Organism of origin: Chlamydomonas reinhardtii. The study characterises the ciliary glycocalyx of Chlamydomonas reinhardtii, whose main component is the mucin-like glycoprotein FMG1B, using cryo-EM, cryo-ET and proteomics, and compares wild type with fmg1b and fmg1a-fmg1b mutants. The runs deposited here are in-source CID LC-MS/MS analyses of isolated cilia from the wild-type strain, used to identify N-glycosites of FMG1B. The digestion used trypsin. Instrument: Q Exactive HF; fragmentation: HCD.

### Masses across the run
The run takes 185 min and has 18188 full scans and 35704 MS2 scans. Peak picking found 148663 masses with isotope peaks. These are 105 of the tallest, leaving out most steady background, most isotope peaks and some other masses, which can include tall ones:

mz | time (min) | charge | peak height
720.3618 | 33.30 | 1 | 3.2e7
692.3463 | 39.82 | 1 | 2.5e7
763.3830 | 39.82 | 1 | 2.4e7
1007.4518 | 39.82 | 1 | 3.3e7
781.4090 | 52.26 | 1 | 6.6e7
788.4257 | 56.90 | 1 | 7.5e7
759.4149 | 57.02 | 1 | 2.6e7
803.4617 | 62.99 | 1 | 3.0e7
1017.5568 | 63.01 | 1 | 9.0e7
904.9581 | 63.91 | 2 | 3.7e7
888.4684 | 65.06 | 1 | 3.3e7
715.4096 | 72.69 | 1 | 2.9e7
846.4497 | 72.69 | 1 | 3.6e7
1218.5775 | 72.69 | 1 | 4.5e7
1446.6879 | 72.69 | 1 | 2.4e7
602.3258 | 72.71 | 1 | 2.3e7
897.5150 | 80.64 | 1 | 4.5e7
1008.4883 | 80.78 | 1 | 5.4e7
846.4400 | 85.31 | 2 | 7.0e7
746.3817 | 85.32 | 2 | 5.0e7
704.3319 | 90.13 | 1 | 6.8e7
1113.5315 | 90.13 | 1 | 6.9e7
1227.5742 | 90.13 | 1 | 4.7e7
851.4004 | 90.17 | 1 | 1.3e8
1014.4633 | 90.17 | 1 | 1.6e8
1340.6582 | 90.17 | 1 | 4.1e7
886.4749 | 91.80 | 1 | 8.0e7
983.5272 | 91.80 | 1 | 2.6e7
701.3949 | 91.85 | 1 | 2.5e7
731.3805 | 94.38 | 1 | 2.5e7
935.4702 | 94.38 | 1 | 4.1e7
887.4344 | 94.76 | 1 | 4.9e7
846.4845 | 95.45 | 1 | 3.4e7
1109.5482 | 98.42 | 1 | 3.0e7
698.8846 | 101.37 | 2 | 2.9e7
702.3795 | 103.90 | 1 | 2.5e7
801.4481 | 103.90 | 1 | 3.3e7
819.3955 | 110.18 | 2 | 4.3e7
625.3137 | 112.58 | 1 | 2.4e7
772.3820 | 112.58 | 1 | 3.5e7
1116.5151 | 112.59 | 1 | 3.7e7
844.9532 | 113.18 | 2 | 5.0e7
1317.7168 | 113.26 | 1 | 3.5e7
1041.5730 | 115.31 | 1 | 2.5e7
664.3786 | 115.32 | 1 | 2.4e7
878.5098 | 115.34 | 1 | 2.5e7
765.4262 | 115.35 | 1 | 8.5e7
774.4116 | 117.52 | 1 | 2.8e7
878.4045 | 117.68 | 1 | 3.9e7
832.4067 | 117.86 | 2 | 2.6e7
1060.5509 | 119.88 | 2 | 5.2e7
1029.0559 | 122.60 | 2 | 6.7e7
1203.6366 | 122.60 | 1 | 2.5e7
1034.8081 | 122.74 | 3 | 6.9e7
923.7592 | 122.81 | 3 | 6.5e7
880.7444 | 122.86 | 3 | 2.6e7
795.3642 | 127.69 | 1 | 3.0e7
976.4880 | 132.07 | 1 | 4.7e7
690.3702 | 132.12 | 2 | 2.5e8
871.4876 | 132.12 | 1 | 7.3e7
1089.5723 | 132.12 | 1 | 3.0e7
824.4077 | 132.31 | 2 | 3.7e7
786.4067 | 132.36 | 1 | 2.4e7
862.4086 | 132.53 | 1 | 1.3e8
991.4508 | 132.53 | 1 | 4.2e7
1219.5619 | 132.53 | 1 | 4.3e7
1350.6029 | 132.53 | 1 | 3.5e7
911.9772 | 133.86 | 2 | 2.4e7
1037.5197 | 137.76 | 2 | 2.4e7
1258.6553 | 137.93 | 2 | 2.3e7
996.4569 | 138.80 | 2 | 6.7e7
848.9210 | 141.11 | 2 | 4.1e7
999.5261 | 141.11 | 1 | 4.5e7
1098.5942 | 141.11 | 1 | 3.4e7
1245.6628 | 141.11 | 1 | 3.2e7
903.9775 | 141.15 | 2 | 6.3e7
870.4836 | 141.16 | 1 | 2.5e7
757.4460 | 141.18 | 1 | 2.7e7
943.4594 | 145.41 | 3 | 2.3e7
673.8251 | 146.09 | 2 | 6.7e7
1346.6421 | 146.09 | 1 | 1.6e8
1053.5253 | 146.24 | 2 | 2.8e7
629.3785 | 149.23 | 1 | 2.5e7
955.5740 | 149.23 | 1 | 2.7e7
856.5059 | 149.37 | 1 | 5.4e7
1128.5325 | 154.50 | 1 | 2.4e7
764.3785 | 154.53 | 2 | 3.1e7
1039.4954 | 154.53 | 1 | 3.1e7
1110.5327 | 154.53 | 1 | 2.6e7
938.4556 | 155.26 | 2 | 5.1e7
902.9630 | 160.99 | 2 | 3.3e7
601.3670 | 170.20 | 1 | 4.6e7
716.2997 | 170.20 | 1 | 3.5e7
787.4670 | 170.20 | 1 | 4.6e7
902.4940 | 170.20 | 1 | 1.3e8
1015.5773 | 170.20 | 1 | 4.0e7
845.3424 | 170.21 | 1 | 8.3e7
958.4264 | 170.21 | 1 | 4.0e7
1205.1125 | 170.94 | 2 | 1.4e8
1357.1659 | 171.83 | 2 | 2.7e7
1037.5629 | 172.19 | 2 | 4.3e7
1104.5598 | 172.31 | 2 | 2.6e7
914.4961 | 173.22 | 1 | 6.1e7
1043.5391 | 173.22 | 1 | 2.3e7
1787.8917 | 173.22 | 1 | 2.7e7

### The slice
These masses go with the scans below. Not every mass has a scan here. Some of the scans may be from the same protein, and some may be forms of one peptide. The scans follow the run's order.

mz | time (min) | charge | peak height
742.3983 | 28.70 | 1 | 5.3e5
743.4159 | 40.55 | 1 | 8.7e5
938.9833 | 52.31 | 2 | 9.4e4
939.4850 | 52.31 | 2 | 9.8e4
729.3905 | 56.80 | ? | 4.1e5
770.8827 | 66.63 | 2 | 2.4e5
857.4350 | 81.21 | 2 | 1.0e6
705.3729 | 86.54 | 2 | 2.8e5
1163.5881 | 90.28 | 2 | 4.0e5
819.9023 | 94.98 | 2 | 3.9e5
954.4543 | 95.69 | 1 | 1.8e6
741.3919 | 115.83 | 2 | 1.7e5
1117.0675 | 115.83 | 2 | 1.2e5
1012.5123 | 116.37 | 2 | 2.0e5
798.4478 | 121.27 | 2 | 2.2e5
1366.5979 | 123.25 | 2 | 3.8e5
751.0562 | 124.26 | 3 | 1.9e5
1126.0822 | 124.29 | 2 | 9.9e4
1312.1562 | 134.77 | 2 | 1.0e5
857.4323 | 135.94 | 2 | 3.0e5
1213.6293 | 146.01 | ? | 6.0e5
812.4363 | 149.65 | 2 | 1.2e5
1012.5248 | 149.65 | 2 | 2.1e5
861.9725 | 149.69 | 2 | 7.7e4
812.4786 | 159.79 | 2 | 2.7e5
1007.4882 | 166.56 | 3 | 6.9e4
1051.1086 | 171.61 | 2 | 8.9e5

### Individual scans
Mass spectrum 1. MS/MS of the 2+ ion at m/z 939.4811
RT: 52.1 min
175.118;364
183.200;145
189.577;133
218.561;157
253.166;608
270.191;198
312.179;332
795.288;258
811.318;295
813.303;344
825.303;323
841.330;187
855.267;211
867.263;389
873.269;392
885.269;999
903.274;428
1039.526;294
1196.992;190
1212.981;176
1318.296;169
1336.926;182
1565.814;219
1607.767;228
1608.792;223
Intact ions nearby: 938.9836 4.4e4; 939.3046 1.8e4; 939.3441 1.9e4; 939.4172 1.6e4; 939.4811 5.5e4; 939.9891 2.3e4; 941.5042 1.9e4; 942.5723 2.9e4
Fragment annotation:
175.118  y1
312.179  y2
1607.767  y16
270.191  b2
1039.526  b11
1565.814  b16
253.166  b2-17
Suggested sequence: LRPSPGASGTDVVQAEHR as its M+1 isotope, 0.60
Protein: Kinesin motor domain-containing protein (CHLRE_12g546100v5, A0A2K3D6I6), if the peptide is right

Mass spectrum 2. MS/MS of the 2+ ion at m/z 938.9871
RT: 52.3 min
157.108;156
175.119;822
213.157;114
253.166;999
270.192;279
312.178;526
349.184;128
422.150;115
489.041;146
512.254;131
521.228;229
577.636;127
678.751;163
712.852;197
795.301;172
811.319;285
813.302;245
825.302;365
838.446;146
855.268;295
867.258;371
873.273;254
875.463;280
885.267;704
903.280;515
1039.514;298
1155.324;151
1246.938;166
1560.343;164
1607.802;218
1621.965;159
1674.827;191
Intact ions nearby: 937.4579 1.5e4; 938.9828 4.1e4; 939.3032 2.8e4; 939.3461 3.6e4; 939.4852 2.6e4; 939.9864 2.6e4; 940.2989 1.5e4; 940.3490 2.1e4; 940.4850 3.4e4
Fragment annotation:
175.119  y1
312.178  y2
512.254  y4
838.446  y7
270.192  b2
1039.514  b11
157.108  y1-18
253.166  b2-17
Suggested sequence: LRPSPGASGTDVVQAEHR, 0.90
Protein: Kinesin motor domain-containing protein (CHLRE_12g546100v5, A0A2K3D6I6)

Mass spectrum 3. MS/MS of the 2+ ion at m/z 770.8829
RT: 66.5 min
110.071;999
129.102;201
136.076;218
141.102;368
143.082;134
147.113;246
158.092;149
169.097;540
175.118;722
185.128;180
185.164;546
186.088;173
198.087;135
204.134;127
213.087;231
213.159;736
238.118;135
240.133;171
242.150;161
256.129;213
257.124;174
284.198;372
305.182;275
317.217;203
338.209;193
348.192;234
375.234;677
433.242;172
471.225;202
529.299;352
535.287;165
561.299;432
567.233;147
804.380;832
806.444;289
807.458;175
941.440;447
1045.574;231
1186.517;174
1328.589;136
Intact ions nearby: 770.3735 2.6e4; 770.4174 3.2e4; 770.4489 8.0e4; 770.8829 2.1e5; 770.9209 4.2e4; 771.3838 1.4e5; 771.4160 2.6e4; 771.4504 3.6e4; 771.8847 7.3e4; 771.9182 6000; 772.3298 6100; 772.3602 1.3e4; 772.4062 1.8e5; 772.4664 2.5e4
Fragment annotation:
175.118  y1
375.234  y3
561.299  y5
804.380  y8
941.440  y9
471.225  y9(2+)
1186.517  y11
1328.589  y13
213.159  b2
284.198  b3
158.092  y1-17
185.164  a2
143.082  int AA
185.128  int LA
186.088  int AN
257.124  int AAN
110.071  imm. H
Suggested sequence: VLAANMHGADADSLR, 0.99
Protein: EF-hand domain-containing protein (CHLRE_14g618750v5, A0A2K3CXT1)

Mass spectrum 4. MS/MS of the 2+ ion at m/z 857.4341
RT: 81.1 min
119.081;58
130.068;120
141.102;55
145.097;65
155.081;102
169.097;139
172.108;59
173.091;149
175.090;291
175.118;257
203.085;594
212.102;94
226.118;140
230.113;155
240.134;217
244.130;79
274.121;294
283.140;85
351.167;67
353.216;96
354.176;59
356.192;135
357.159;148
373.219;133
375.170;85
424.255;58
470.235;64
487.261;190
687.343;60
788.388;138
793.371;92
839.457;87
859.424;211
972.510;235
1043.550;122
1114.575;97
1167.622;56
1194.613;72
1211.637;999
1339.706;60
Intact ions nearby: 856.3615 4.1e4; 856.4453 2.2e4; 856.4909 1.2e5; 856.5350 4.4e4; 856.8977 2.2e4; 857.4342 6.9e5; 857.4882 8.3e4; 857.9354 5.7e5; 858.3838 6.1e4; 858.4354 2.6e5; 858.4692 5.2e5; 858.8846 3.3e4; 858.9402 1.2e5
Fragment annotation:
175.118  y1
373.219  y3
487.261  y4
687.343  y6
788.388  y7
859.424  y8
972.510  y9
1043.550  y10
1114.575  y11
1211.637  y12
1339.706  y13
203.085  b2
274.121  b3
375.170  b4
356.192  y3-17
470.235  y4-17
1194.613  y12-17
357.159  b4-18
175.090  a2
141.102  int PA-28
145.097  int AT-28
155.081  int AT-18
169.097  int PA
173.091  int AT
212.102  int NP
226.118  int QP
230.113  int TQ
240.134  int PAA
244.130  int AAT
353.216  int PAAL
424.255  int PAALA
Suggested sequence: MAATQPAALATAENPTR, 0.99
Protein: Uncharacterized protein (CHLRE_11g469000v5, A8JC52)

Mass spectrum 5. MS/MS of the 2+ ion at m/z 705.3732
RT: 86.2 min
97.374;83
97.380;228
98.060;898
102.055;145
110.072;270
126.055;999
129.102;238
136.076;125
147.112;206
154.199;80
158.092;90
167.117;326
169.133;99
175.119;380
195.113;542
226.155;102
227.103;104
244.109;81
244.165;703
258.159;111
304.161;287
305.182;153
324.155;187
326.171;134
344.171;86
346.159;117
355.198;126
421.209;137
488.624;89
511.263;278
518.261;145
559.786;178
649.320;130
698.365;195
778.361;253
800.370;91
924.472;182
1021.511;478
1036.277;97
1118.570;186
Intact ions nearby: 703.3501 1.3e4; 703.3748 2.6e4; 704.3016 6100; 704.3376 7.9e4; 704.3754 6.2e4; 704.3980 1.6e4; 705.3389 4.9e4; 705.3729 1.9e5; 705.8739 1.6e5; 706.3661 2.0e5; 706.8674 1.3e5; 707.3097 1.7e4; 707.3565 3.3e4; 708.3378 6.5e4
Fragment annotation:
147.112  y1
244.165  y2
698.365  y6
924.472  y8
1021.511  y9
511.263  y9(2+)
1118.570  y10
559.786  y10(2+)
195.113  b2
129.102  y1-18
226.155  y2-18
355.198  y3-18
167.117  a2
324.155  int PPE
326.171  int EPV
421.209  int PPPE
518.261  int PPPPE
649.320  int PPEPVE
102.055  imm. E
Suggested sequence: PPPPPPEPVEEPK, 0.99
Protein: EF-hand domain-containing protein (CHLRE_14g618750v5, A0A2K3CXT1)

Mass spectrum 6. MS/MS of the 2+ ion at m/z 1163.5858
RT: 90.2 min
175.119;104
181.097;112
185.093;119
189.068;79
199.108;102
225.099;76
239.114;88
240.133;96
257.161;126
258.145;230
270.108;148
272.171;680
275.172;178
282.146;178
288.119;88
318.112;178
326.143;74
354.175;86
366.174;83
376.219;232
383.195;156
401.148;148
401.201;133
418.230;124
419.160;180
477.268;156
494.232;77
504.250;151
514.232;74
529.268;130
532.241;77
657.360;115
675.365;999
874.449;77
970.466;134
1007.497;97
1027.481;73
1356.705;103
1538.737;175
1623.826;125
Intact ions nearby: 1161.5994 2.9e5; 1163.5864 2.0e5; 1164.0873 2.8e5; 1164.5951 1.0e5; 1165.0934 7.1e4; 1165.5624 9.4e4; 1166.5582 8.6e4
Fragment annotation:
275.172  y2
376.219  y3
477.268  y4
675.365  y6
1356.705  y14
189.068  b2
318.112  b3
419.160  b4
532.241  b5
970.466  b9
1027.481  b10
1538.737  b16
257.161  y2-18
258.145  y2-17
657.360  y6-18
401.148  b4-18
514.232  b5-18
504.250  a5
181.097  int PT-18
199.108  int PT
225.099  int SH
239.114  int HT
270.108  int GET-18
288.119  int GET
354.175  int PGAQ
401.201  int GETI
Suggested sequence: MGETILSHTGPGAQTGIPTTTQK, 0.99
Protein: Uncharacterized protein (CHLRE_11g469000v5, A8JC52)

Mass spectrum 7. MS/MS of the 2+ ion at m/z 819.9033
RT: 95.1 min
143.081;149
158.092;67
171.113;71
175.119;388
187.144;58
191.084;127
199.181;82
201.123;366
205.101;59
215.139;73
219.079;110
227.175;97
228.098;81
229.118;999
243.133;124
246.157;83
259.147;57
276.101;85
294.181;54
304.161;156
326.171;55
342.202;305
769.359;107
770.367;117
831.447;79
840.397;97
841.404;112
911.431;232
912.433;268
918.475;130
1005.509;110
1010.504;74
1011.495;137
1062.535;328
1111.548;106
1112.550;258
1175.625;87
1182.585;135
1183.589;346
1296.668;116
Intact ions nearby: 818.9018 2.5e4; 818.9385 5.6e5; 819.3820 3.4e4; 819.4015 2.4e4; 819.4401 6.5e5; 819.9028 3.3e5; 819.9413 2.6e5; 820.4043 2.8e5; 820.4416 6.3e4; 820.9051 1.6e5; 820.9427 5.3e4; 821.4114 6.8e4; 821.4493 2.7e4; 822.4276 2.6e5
Fragment annotation:
175.119  y1
246.157  y2
831.447  y9
918.475  y10
1005.509  y11
1062.535  y12
1175.625  y13
219.079  b2
276.101  b3
158.092  y1-17
191.084  a2
Suggested sequence: SMGSTLGSSGGGAMLVAR, 0.99
Protein: Uncharacterized protein (CHLRE_07g335750v5, A8JCJ2)

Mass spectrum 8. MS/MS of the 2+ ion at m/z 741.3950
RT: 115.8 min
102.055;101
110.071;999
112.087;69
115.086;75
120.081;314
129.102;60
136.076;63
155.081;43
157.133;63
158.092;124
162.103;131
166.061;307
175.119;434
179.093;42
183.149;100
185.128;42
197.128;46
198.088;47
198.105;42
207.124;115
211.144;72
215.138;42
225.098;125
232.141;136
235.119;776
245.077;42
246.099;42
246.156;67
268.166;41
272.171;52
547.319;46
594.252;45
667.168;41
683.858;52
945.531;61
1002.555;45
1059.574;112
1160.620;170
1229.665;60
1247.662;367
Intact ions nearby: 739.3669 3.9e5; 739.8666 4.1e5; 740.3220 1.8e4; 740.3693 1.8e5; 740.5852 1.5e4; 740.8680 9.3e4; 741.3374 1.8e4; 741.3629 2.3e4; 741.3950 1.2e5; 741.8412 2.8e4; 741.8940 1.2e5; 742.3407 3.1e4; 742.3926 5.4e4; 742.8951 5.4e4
Fragment annotation:
175.119  y1
246.156  y2
547.319  y5
945.531  y9
1002.555  y10
1059.574  y11
1160.620  y12
1247.662  y13
235.119  b2
158.092  y1-17
1229.665  y13-18
683.858  y14-18(2+)
207.124  a2
155.081  int GP
197.128  int TL-18
215.138  int TL
225.098  int HS
110.071  imm. H
112.087  imm. R-17
Suggested sequence: PHSTGGPSTLSLTAR, 0.99
Protein: Uncharacterized protein (CHLRE_11g469000v5, A8JC52)

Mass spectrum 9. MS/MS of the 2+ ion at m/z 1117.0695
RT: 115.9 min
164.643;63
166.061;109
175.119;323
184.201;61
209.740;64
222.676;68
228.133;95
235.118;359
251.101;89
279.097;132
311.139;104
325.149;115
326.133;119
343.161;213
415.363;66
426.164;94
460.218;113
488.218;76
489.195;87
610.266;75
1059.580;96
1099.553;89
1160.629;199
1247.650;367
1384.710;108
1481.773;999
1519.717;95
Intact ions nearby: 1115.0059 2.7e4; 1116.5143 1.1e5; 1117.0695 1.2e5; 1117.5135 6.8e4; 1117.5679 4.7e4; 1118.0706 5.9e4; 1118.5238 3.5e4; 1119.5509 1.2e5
Compared with scan 8, this peptide measures about 751.35 Da heavier. The two peak together, so the shorter may have broken off the longer in the ion source. Shared peaks include that scan's y1, y11, y12 and y13.
Fragment annotation:
175.119  y1
1059.580  y11
1160.629  y12
1247.650  y13
1384.710  y14
1481.773  y15
228.133  b2
343.161  b3
325.149  b3-18
326.133  b3-17
488.218  b4-18
489.195  b4-17
235.118  int PH
251.101  int DY-28
279.097  int DY
311.139  int YF
426.164  int DYF
Suggested sequence: QVDYFVPHSTGGPSTLSLTAR, 0.90
Protein: Uncharacterized protein (CHLRE_11g469000v5, A8JC52)

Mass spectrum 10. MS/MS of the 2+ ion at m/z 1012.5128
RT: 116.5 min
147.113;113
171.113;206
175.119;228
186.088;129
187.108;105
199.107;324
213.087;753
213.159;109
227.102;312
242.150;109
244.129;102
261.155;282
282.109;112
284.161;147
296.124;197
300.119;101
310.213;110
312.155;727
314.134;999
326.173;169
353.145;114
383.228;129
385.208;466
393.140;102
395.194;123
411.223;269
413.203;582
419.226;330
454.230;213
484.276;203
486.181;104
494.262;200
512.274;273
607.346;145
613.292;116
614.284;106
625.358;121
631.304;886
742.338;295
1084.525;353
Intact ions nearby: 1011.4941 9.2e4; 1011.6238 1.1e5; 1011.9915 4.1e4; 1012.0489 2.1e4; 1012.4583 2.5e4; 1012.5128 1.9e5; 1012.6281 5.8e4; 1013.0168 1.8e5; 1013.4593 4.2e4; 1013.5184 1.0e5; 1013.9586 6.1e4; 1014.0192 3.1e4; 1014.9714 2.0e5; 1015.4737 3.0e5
Fragment annotation:
147.113  y1
261.155  y2
419.226  y4
631.304  y6
1084.525  y10
199.107  b2
314.134  b3
413.203  b4
512.274  b5
625.358  b6
244.129  y2-17
613.292  y6-18
742.338  y7-17
296.124  b3-18
395.194  b4-18
494.262  b5-18
607.346  b6-18
171.113  a2
385.208  a4
484.276  a5
186.088  int AN
213.087  int PD
213.159  int VL
227.102  int PE
282.109  int SDP-18
300.119  int SDP
312.155  int PDV
326.173  int PEV
411.223  int PDVV
454.230  int PEVQ
Suggested sequence: TPDVVLLSDPEVQPDSANK, 0.99
Protein: Flagellar associated protein (CHLRE_12g487700v5, A0A2K3D2B3)

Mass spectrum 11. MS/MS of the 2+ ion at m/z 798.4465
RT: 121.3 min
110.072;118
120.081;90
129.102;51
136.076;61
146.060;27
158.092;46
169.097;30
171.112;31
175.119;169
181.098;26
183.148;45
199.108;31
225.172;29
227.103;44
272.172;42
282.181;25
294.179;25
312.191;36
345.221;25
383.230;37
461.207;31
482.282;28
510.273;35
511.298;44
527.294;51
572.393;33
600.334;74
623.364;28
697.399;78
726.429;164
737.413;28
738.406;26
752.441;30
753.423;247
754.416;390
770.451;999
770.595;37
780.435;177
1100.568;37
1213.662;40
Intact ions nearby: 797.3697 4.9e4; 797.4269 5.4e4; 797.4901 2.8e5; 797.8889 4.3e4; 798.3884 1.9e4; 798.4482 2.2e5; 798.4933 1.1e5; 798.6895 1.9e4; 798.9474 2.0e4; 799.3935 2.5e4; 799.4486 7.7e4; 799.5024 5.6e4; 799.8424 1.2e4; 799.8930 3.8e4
Fragment annotation:
175.119  y1
345.221  y3
1100.568  y11
1213.662  y12
199.108  b2
312.191  b3
383.230  b4
753.423  b8
158.092  y1-17
697.399  y6-18
754.416  y7-18
181.098  b2-18
294.179  b3-18
171.112  a2
282.181  int PLA
Suggested sequence: TPLALAGEAGQLEAVR, 0.90
Protein: Uncharacterized protein (CHLRE_08g366101v5, A0A2K3DGV6)

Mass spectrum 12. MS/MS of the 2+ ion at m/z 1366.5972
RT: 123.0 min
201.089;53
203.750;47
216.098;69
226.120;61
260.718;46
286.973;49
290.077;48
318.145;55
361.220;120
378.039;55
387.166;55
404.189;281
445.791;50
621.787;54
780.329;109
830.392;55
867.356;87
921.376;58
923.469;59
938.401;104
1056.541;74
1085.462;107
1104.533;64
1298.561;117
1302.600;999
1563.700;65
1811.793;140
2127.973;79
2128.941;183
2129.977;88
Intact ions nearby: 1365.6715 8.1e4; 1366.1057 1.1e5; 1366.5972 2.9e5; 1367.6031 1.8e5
Fragment annotation:
404.189  y3
780.329  y7
867.356  y8
938.401  y9
1085.462  y10
1298.561  y13
2127.973  y24
387.166  y3-17
921.376  y9-17
216.098  int SGA
226.120  int APG
318.145  int PGY
Suggested sequence: ESTSGAAPGYGGGGGGGLGGVFASGGFDNDR as its M+1 isotope, 0.60
Protein: Kinesin motor domain-containing protein (CHLRE_12g546100v5, A0A2K3D6I6), if the peptide is right

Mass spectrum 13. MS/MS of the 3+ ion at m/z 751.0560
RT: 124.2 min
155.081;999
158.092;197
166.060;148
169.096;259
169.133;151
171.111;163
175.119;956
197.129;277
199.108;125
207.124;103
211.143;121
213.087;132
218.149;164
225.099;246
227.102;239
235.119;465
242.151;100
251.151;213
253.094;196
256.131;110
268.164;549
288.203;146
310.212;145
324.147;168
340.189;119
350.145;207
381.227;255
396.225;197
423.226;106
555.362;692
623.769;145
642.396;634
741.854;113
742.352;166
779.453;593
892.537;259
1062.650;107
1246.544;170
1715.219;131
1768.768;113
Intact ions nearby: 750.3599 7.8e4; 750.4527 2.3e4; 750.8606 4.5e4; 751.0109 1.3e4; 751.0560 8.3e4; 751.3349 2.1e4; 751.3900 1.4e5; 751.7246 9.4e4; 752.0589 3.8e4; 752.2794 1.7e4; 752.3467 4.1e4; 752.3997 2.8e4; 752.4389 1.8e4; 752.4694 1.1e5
Fragment annotation:
175.119  y1
288.203  y2
555.362  y5
642.396  y6
779.453  y7
892.537  y8
1062.650  y10
155.081  b2
268.164  b3
396.225  b4
1246.544  b12
623.769  b12(2+)
158.092  y1-17
381.227  y7-18(2+)
169.096  int PA
171.111  int GI
207.124  int PH-28
225.099  int HS
235.119  int PH
242.151  int IQ
251.151  int LH
253.094  int HD
256.131  int SPA
350.145  int PHD
Suggested sequence: PGIQPHDEAEDGILHSPAVLR, 0.99
Protein: EF-hand domain-containing protein (CHLRE_14g618750v5, A0A2K3CXT1)

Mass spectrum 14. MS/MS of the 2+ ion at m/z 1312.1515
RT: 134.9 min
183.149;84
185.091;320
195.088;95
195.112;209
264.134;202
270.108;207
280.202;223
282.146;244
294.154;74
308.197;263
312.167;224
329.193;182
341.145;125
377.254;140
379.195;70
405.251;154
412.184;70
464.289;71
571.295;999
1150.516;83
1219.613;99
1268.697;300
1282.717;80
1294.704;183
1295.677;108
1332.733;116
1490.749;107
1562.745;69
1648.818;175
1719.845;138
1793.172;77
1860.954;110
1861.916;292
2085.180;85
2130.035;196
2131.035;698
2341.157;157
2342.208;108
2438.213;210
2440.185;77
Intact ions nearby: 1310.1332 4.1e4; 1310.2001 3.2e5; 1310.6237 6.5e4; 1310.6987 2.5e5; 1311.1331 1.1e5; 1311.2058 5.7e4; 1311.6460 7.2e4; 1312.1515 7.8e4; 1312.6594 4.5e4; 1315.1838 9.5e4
Fragment annotation:
329.193  y3
571.295  y7
1860.954  y22
2130.035  y25
185.091  b2
282.146  b3
379.195  b4
312.167  y3-17
264.134  b3-18
270.108  int PGD
308.197  int PPI
341.145  int PGDA
405.251  int PPPI
412.184  int PGDAA
2131.035  y25 13C
Suggested sequence: SPPPIPGDAAASAGLGLSAYAADGGGAPGR as its M+2 isotope, 0.60
Protein: Kinesin motor domain-containing protein (CHLRE_12g546100v5, A0A2K3D6I6), if the peptide is right

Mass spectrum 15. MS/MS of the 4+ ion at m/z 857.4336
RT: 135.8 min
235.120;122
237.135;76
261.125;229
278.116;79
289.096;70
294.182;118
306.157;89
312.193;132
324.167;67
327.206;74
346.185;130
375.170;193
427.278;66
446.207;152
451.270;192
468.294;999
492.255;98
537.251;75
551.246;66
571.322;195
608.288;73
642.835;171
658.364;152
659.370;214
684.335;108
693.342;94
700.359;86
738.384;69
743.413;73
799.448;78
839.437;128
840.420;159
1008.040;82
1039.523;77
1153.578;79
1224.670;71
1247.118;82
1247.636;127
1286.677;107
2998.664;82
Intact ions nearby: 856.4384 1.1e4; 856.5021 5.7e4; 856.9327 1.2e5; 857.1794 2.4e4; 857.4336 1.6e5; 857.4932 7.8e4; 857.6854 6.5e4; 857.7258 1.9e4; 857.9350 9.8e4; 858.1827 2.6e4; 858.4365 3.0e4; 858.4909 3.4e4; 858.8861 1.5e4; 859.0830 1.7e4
Fragment annotation:
799.448  y14(2+)
1153.578  y20(2+)
312.193  b3
839.437  y7-17
294.182  b3-18
Suggested sequence: TPLPFGSPHWYEAGC(cam)QLISPPPHRPLEADR as its M+1 isotope, 0.60
Protein: EF-hand domain-containing protein (CHLRE_14g618750v5, A0A2K3CXT1), if the peptide is right

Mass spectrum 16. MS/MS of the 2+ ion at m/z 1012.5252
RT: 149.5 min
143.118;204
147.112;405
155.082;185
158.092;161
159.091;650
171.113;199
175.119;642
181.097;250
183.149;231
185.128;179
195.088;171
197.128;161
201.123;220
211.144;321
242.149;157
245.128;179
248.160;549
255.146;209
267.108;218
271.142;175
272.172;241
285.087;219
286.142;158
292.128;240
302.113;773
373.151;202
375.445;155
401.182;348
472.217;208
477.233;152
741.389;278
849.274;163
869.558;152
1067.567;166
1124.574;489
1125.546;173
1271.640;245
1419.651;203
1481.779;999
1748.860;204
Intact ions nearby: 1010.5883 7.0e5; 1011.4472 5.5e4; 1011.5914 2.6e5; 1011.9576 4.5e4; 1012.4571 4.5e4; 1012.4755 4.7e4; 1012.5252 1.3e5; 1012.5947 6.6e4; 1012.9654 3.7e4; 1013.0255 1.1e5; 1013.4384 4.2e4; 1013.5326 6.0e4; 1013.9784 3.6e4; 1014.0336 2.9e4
Fragment annotation:
175.119  y1
1067.567  y10
1124.574  y11
1271.640  y12
1481.779  y14
741.389  y14(2+)
302.113  b2
401.182  b3
472.217  b4
158.092  y1-17
143.118  int VA-28
171.113  int VA
183.149  int PL-28
185.128  int AI
195.088  int GH
211.144  int PL
242.149  int VAA
271.142  int AQA
159.091  imm. W
Suggested sequence: WDVAAPLFGHTAQAAAIER, 0.90
Protein: EF-hand domain-containing protein (CHLRE_14g618750v5, A0A2K3CXT1)

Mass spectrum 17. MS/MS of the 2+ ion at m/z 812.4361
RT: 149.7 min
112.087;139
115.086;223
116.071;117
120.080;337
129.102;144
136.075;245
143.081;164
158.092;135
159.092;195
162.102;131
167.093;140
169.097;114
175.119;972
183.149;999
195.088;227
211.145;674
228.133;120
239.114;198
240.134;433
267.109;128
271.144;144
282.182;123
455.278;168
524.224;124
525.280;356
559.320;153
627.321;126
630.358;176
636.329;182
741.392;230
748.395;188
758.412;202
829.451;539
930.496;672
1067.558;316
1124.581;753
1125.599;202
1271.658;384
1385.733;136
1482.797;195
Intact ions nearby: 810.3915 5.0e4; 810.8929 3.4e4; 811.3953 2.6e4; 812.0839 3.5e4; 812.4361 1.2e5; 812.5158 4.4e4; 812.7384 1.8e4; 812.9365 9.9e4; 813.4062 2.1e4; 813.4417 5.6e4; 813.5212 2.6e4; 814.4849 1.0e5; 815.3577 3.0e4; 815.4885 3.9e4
Relative to scan 16, this peptide measures about 400.18 Da lighter. The two peak together, so the shorter may have broken off the longer in the ion source. Recurring here: that scan's y1, y10, y11, y12 and y14(2+).
Fragment annotation:
175.119  y1
559.320  y5
630.358  y6
758.412  y7
829.451  y8
930.496  y9
1067.558  y10
1124.581  y11
1271.658  y12
636.329  y12(2+)
741.392  y14(2+)
143.081  b2
240.134  b3
158.092  y1-17
525.280  y10-18(2+)
627.321  y12-18(2+)
115.086  a2
167.093  int GH-28
169.097  int AP
183.149  int PL-28
195.088  int GH
211.145  int PL
239.114  int HT
282.182  int APL
112.087  imm. R-17
120.080  imm. F
Suggested sequence: AAPLFGHTAQAAAIER, 0.99
Protein: EF-hand domain-containing protein (CHLRE_14g618750v5, A0A2K3CXT1)

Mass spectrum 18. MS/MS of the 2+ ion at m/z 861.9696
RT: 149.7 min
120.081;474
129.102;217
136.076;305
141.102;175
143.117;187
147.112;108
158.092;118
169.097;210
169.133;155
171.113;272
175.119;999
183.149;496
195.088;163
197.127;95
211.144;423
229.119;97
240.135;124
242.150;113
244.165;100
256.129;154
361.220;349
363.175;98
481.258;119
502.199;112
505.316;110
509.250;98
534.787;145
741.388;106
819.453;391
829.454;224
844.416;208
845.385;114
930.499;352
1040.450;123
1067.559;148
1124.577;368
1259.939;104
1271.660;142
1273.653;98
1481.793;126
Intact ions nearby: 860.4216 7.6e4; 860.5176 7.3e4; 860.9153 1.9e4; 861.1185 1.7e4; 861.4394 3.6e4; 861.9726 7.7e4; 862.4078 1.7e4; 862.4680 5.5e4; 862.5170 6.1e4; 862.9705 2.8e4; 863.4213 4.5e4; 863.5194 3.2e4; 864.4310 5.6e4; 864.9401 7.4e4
Against scan 17, the neutral mass is about 99.07 Da heavier. Recurring here: scan 17's y1, y8, y9, y10, y11, y12 and y14(2+). Moved by the same mass: scan 17's b2 to 242.150 (b3 here).
Fragment annotation:
175.119  y1
829.454  y8
930.499  y9
1067.559  y10
1124.577  y11
1271.660  y12
1481.793  y14
741.388  y14(2+)
171.113  b2
242.150  b3
158.092  y1-17
143.117  a2
141.102  int AP-28
169.097  int AP
183.149  int PL-28
195.088  int GH
211.144  int PL
240.135  int AAP
120.081  imm. F
Suggested sequence: VAAPLFGHTAQAAAIER, 0.99
Protein: EF-hand domain-containing protein (CHLRE_14g618750v5, A0A2K3CXT1)

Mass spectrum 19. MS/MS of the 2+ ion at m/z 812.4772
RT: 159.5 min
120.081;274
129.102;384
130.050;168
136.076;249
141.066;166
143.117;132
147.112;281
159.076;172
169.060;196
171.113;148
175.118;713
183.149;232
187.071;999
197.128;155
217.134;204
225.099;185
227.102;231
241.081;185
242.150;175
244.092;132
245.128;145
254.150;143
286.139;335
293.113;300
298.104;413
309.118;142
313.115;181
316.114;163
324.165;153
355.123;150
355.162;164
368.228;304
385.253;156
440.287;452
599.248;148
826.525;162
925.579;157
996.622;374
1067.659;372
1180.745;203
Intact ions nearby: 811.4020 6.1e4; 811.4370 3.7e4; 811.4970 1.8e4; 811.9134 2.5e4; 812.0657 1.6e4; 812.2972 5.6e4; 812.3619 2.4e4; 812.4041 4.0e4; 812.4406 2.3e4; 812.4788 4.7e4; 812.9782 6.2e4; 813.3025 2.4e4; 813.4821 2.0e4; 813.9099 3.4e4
Fragment annotation:
175.118  y1
385.253  y3
826.525  y7
925.579  y8
996.622  y9
1067.659  y10
1180.745  y11
171.113  b2
286.139  b3
368.228  y3-17
143.117  a2
242.150  int AAV
244.092  int GDA
Suggested sequence: LGDASLAAVNTLLPIR, 0.99
Protein: EF-hand domain-containing protein (CHLRE_14g618750v5, A0A2K3CXT1)

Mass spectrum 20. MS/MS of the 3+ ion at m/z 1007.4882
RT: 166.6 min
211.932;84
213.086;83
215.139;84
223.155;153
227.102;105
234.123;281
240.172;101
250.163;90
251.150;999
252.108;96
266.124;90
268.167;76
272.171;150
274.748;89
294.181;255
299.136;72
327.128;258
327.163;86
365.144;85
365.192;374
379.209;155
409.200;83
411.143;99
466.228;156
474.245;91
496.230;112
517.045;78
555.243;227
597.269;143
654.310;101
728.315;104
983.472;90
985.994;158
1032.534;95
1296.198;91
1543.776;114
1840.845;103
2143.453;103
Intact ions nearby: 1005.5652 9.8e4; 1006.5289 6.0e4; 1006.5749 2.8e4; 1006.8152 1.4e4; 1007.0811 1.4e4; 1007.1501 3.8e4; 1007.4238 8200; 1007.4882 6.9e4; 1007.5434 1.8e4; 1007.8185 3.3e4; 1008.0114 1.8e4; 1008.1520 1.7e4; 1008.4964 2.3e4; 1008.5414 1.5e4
Fragment annotation:
294.181  y2
466.228  y4
597.269  y5
299.136  y5(2+)
728.315  y6
251.150  b2
365.192  b3
496.230  b4
223.155  a2
213.086  int PD
252.108  int HN
266.124  int HQ
327.128  int PDN
379.209  int IHQ
555.243  int PDNVE
654.310  int PDNVEV
Suggested sequence: LHNMVPDNVEVIHQIATTYDMMGDFK as its M+2 isotope, 0.85
Protein: Uncharacterized protein (CHLRE_07g335750v5, A8JCJ2)

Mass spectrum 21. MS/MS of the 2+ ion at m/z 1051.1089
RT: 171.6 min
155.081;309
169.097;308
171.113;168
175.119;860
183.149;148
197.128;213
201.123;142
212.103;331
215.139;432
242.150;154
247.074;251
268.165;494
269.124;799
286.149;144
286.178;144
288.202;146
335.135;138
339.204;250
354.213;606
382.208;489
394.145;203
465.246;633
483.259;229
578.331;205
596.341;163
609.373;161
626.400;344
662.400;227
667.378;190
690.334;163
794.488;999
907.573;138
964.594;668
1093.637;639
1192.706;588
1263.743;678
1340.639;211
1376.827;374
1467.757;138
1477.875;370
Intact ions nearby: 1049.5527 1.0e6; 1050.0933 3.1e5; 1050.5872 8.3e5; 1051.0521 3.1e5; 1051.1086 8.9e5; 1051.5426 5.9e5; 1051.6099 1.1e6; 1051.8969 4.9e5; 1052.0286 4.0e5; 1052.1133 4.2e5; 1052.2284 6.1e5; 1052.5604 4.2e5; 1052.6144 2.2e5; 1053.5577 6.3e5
Fragment annotation:
175.119  y1
288.202  y2
626.400  y6
794.488  y8
907.573  y9
964.594  y10
1093.637  y11
1192.706  y12
1263.743  y13
1376.827  y14
1477.875  y15
609.373  y6-17
215.139  a2
155.081  int PG
169.097  int PA
171.113  int GL
212.103  int PGG
242.150  int GLA
268.165  int LPG
269.124  int PGGG
286.178  int TLA
339.204  int GLPA
382.208  int PGGGL
483.259  int PGGGLT
Suggested sequence: ELPGGGLTLAVEGLPAPGLALR, 0.99
Protein: EF-hand domain-containing protein (CHLRE_14g618750v5, A0A2K3CXT1)

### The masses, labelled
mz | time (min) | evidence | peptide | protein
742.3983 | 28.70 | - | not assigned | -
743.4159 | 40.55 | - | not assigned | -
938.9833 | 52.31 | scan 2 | LRPSPGASGTDVVQAEHR | Kinesin motor domain-containing protein (A0A2K3D6I6)
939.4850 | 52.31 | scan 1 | LRPSPGASGTDVVQAEHR as its M+1 isotope (uncertain) | Kinesin motor domain-containing protein (A0A2K3D6I6), if the peptide is right
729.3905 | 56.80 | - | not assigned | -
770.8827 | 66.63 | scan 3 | VLAANMHGADADSLR | EF-hand domain-containing protein (A0A2K3CXT1)
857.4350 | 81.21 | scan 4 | MAATQPAALATAENPTR | Uncharacterized protein (A8JC52)
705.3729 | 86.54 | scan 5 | PPPPPPEPVEEPK | EF-hand domain-containing protein (A0A2K3CXT1)
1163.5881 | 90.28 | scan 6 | MGETILSHTGPGAQTGIPTTTQK | Uncharacterized protein (A8JC52)
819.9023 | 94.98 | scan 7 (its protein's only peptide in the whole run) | SMGSTLGSSGGGAMLVAR | Uncharacterized protein (A8JCJ2) (rests on one peptide)
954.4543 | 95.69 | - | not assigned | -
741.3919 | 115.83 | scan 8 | PHSTGGPSTLSLTAR | Uncharacterized protein (A8JC52)
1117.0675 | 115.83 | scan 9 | QVDYFVPHSTGGPSTLSLTAR | Uncharacterized protein (A8JC52)
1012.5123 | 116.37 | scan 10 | TPDVVLLSDPEVQPDSANK | Flagellar associated protein (A0A2K3D2B3)
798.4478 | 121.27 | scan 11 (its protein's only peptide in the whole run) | TPLALAGEAGQLEAVR | Uncharacterized protein (A0A2K3DGV6) (rests on one peptide)
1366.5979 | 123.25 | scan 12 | ESTSGAAPGYGGGGGGGLGGVFASGGFDNDR as its M+1 isotope (uncertain) | Kinesin motor domain-containing protein (A0A2K3D6I6), if the peptide is right
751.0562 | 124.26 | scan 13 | PGIQPHDEAEDGILHSPAVLR | EF-hand domain-containing protein (A0A2K3CXT1)
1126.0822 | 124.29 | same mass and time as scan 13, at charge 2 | PGIQPHDEAEDGILHSPAVLR | EF-hand domain-containing protein (A0A2K3CXT1)
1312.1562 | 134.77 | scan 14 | SPPPIPGDAAASAGLGLSAYAADGGGAPGR as its M+2 isotope (uncertain) | Kinesin motor domain-containing protein (A0A2K3D6I6), if the peptide is right
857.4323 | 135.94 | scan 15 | TPLPFGSPHWYEAGC(cam)QLISPPPHRPLEADR as its M+1 isotope (uncertain) | EF-hand domain-containing protein (A0A2K3CXT1), if the peptide is right
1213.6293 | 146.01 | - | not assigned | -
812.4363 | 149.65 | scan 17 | AAPLFGHTAQAAAIER | EF-hand domain-containing protein (A0A2K3CXT1)
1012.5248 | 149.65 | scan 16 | WDVAAPLFGHTAQAAAIER | EF-hand domain-containing protein (A0A2K3CXT1)
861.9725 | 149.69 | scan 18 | VAAPLFGHTAQAAAIER | EF-hand domain-containing protein (A0A2K3CXT1)
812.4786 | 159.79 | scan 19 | LGDASLAAVNTLLPIR | EF-hand domain-containing protein (A0A2K3CXT1)
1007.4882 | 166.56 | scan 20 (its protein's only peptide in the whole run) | LHNMVPDNVEVIHQIATTYDMMGDFK as its M+2 isotope | Uncharacterized protein (A8JCJ2) (rests on one peptide)
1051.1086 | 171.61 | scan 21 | ELPGGGLTLAVEGLPAPGLALR | EF-hand domain-containing protein (A0A2K3CXT1)

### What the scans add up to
- Scans 3, 5, 13, 16, 17, 18, 19 and 21: 8 peptides of EF-hand domain-containing protein (CHLRE_14g618750v5, A0A2K3CXT1). These scans cover residues 32-44, 320-334, 508-526, 682-697, 792-813 and 828-848 of its 1138 residues. Scan 15 may belong here too.
- Scans 4, 6, 8 and 9: 4 peptides of Uncharacterized protein (CHLRE_11g469000v5, A8JC52). These scans cover residues 44-66, 140-160 and 179-195 of its 238 residues.
- Scans 7 and 20: 2 peptides of Uncharacterized protein (CHLRE_07g335750v5, A8JCJ2). These scans cover residues 99-116 and 533-558 of its 782 residues.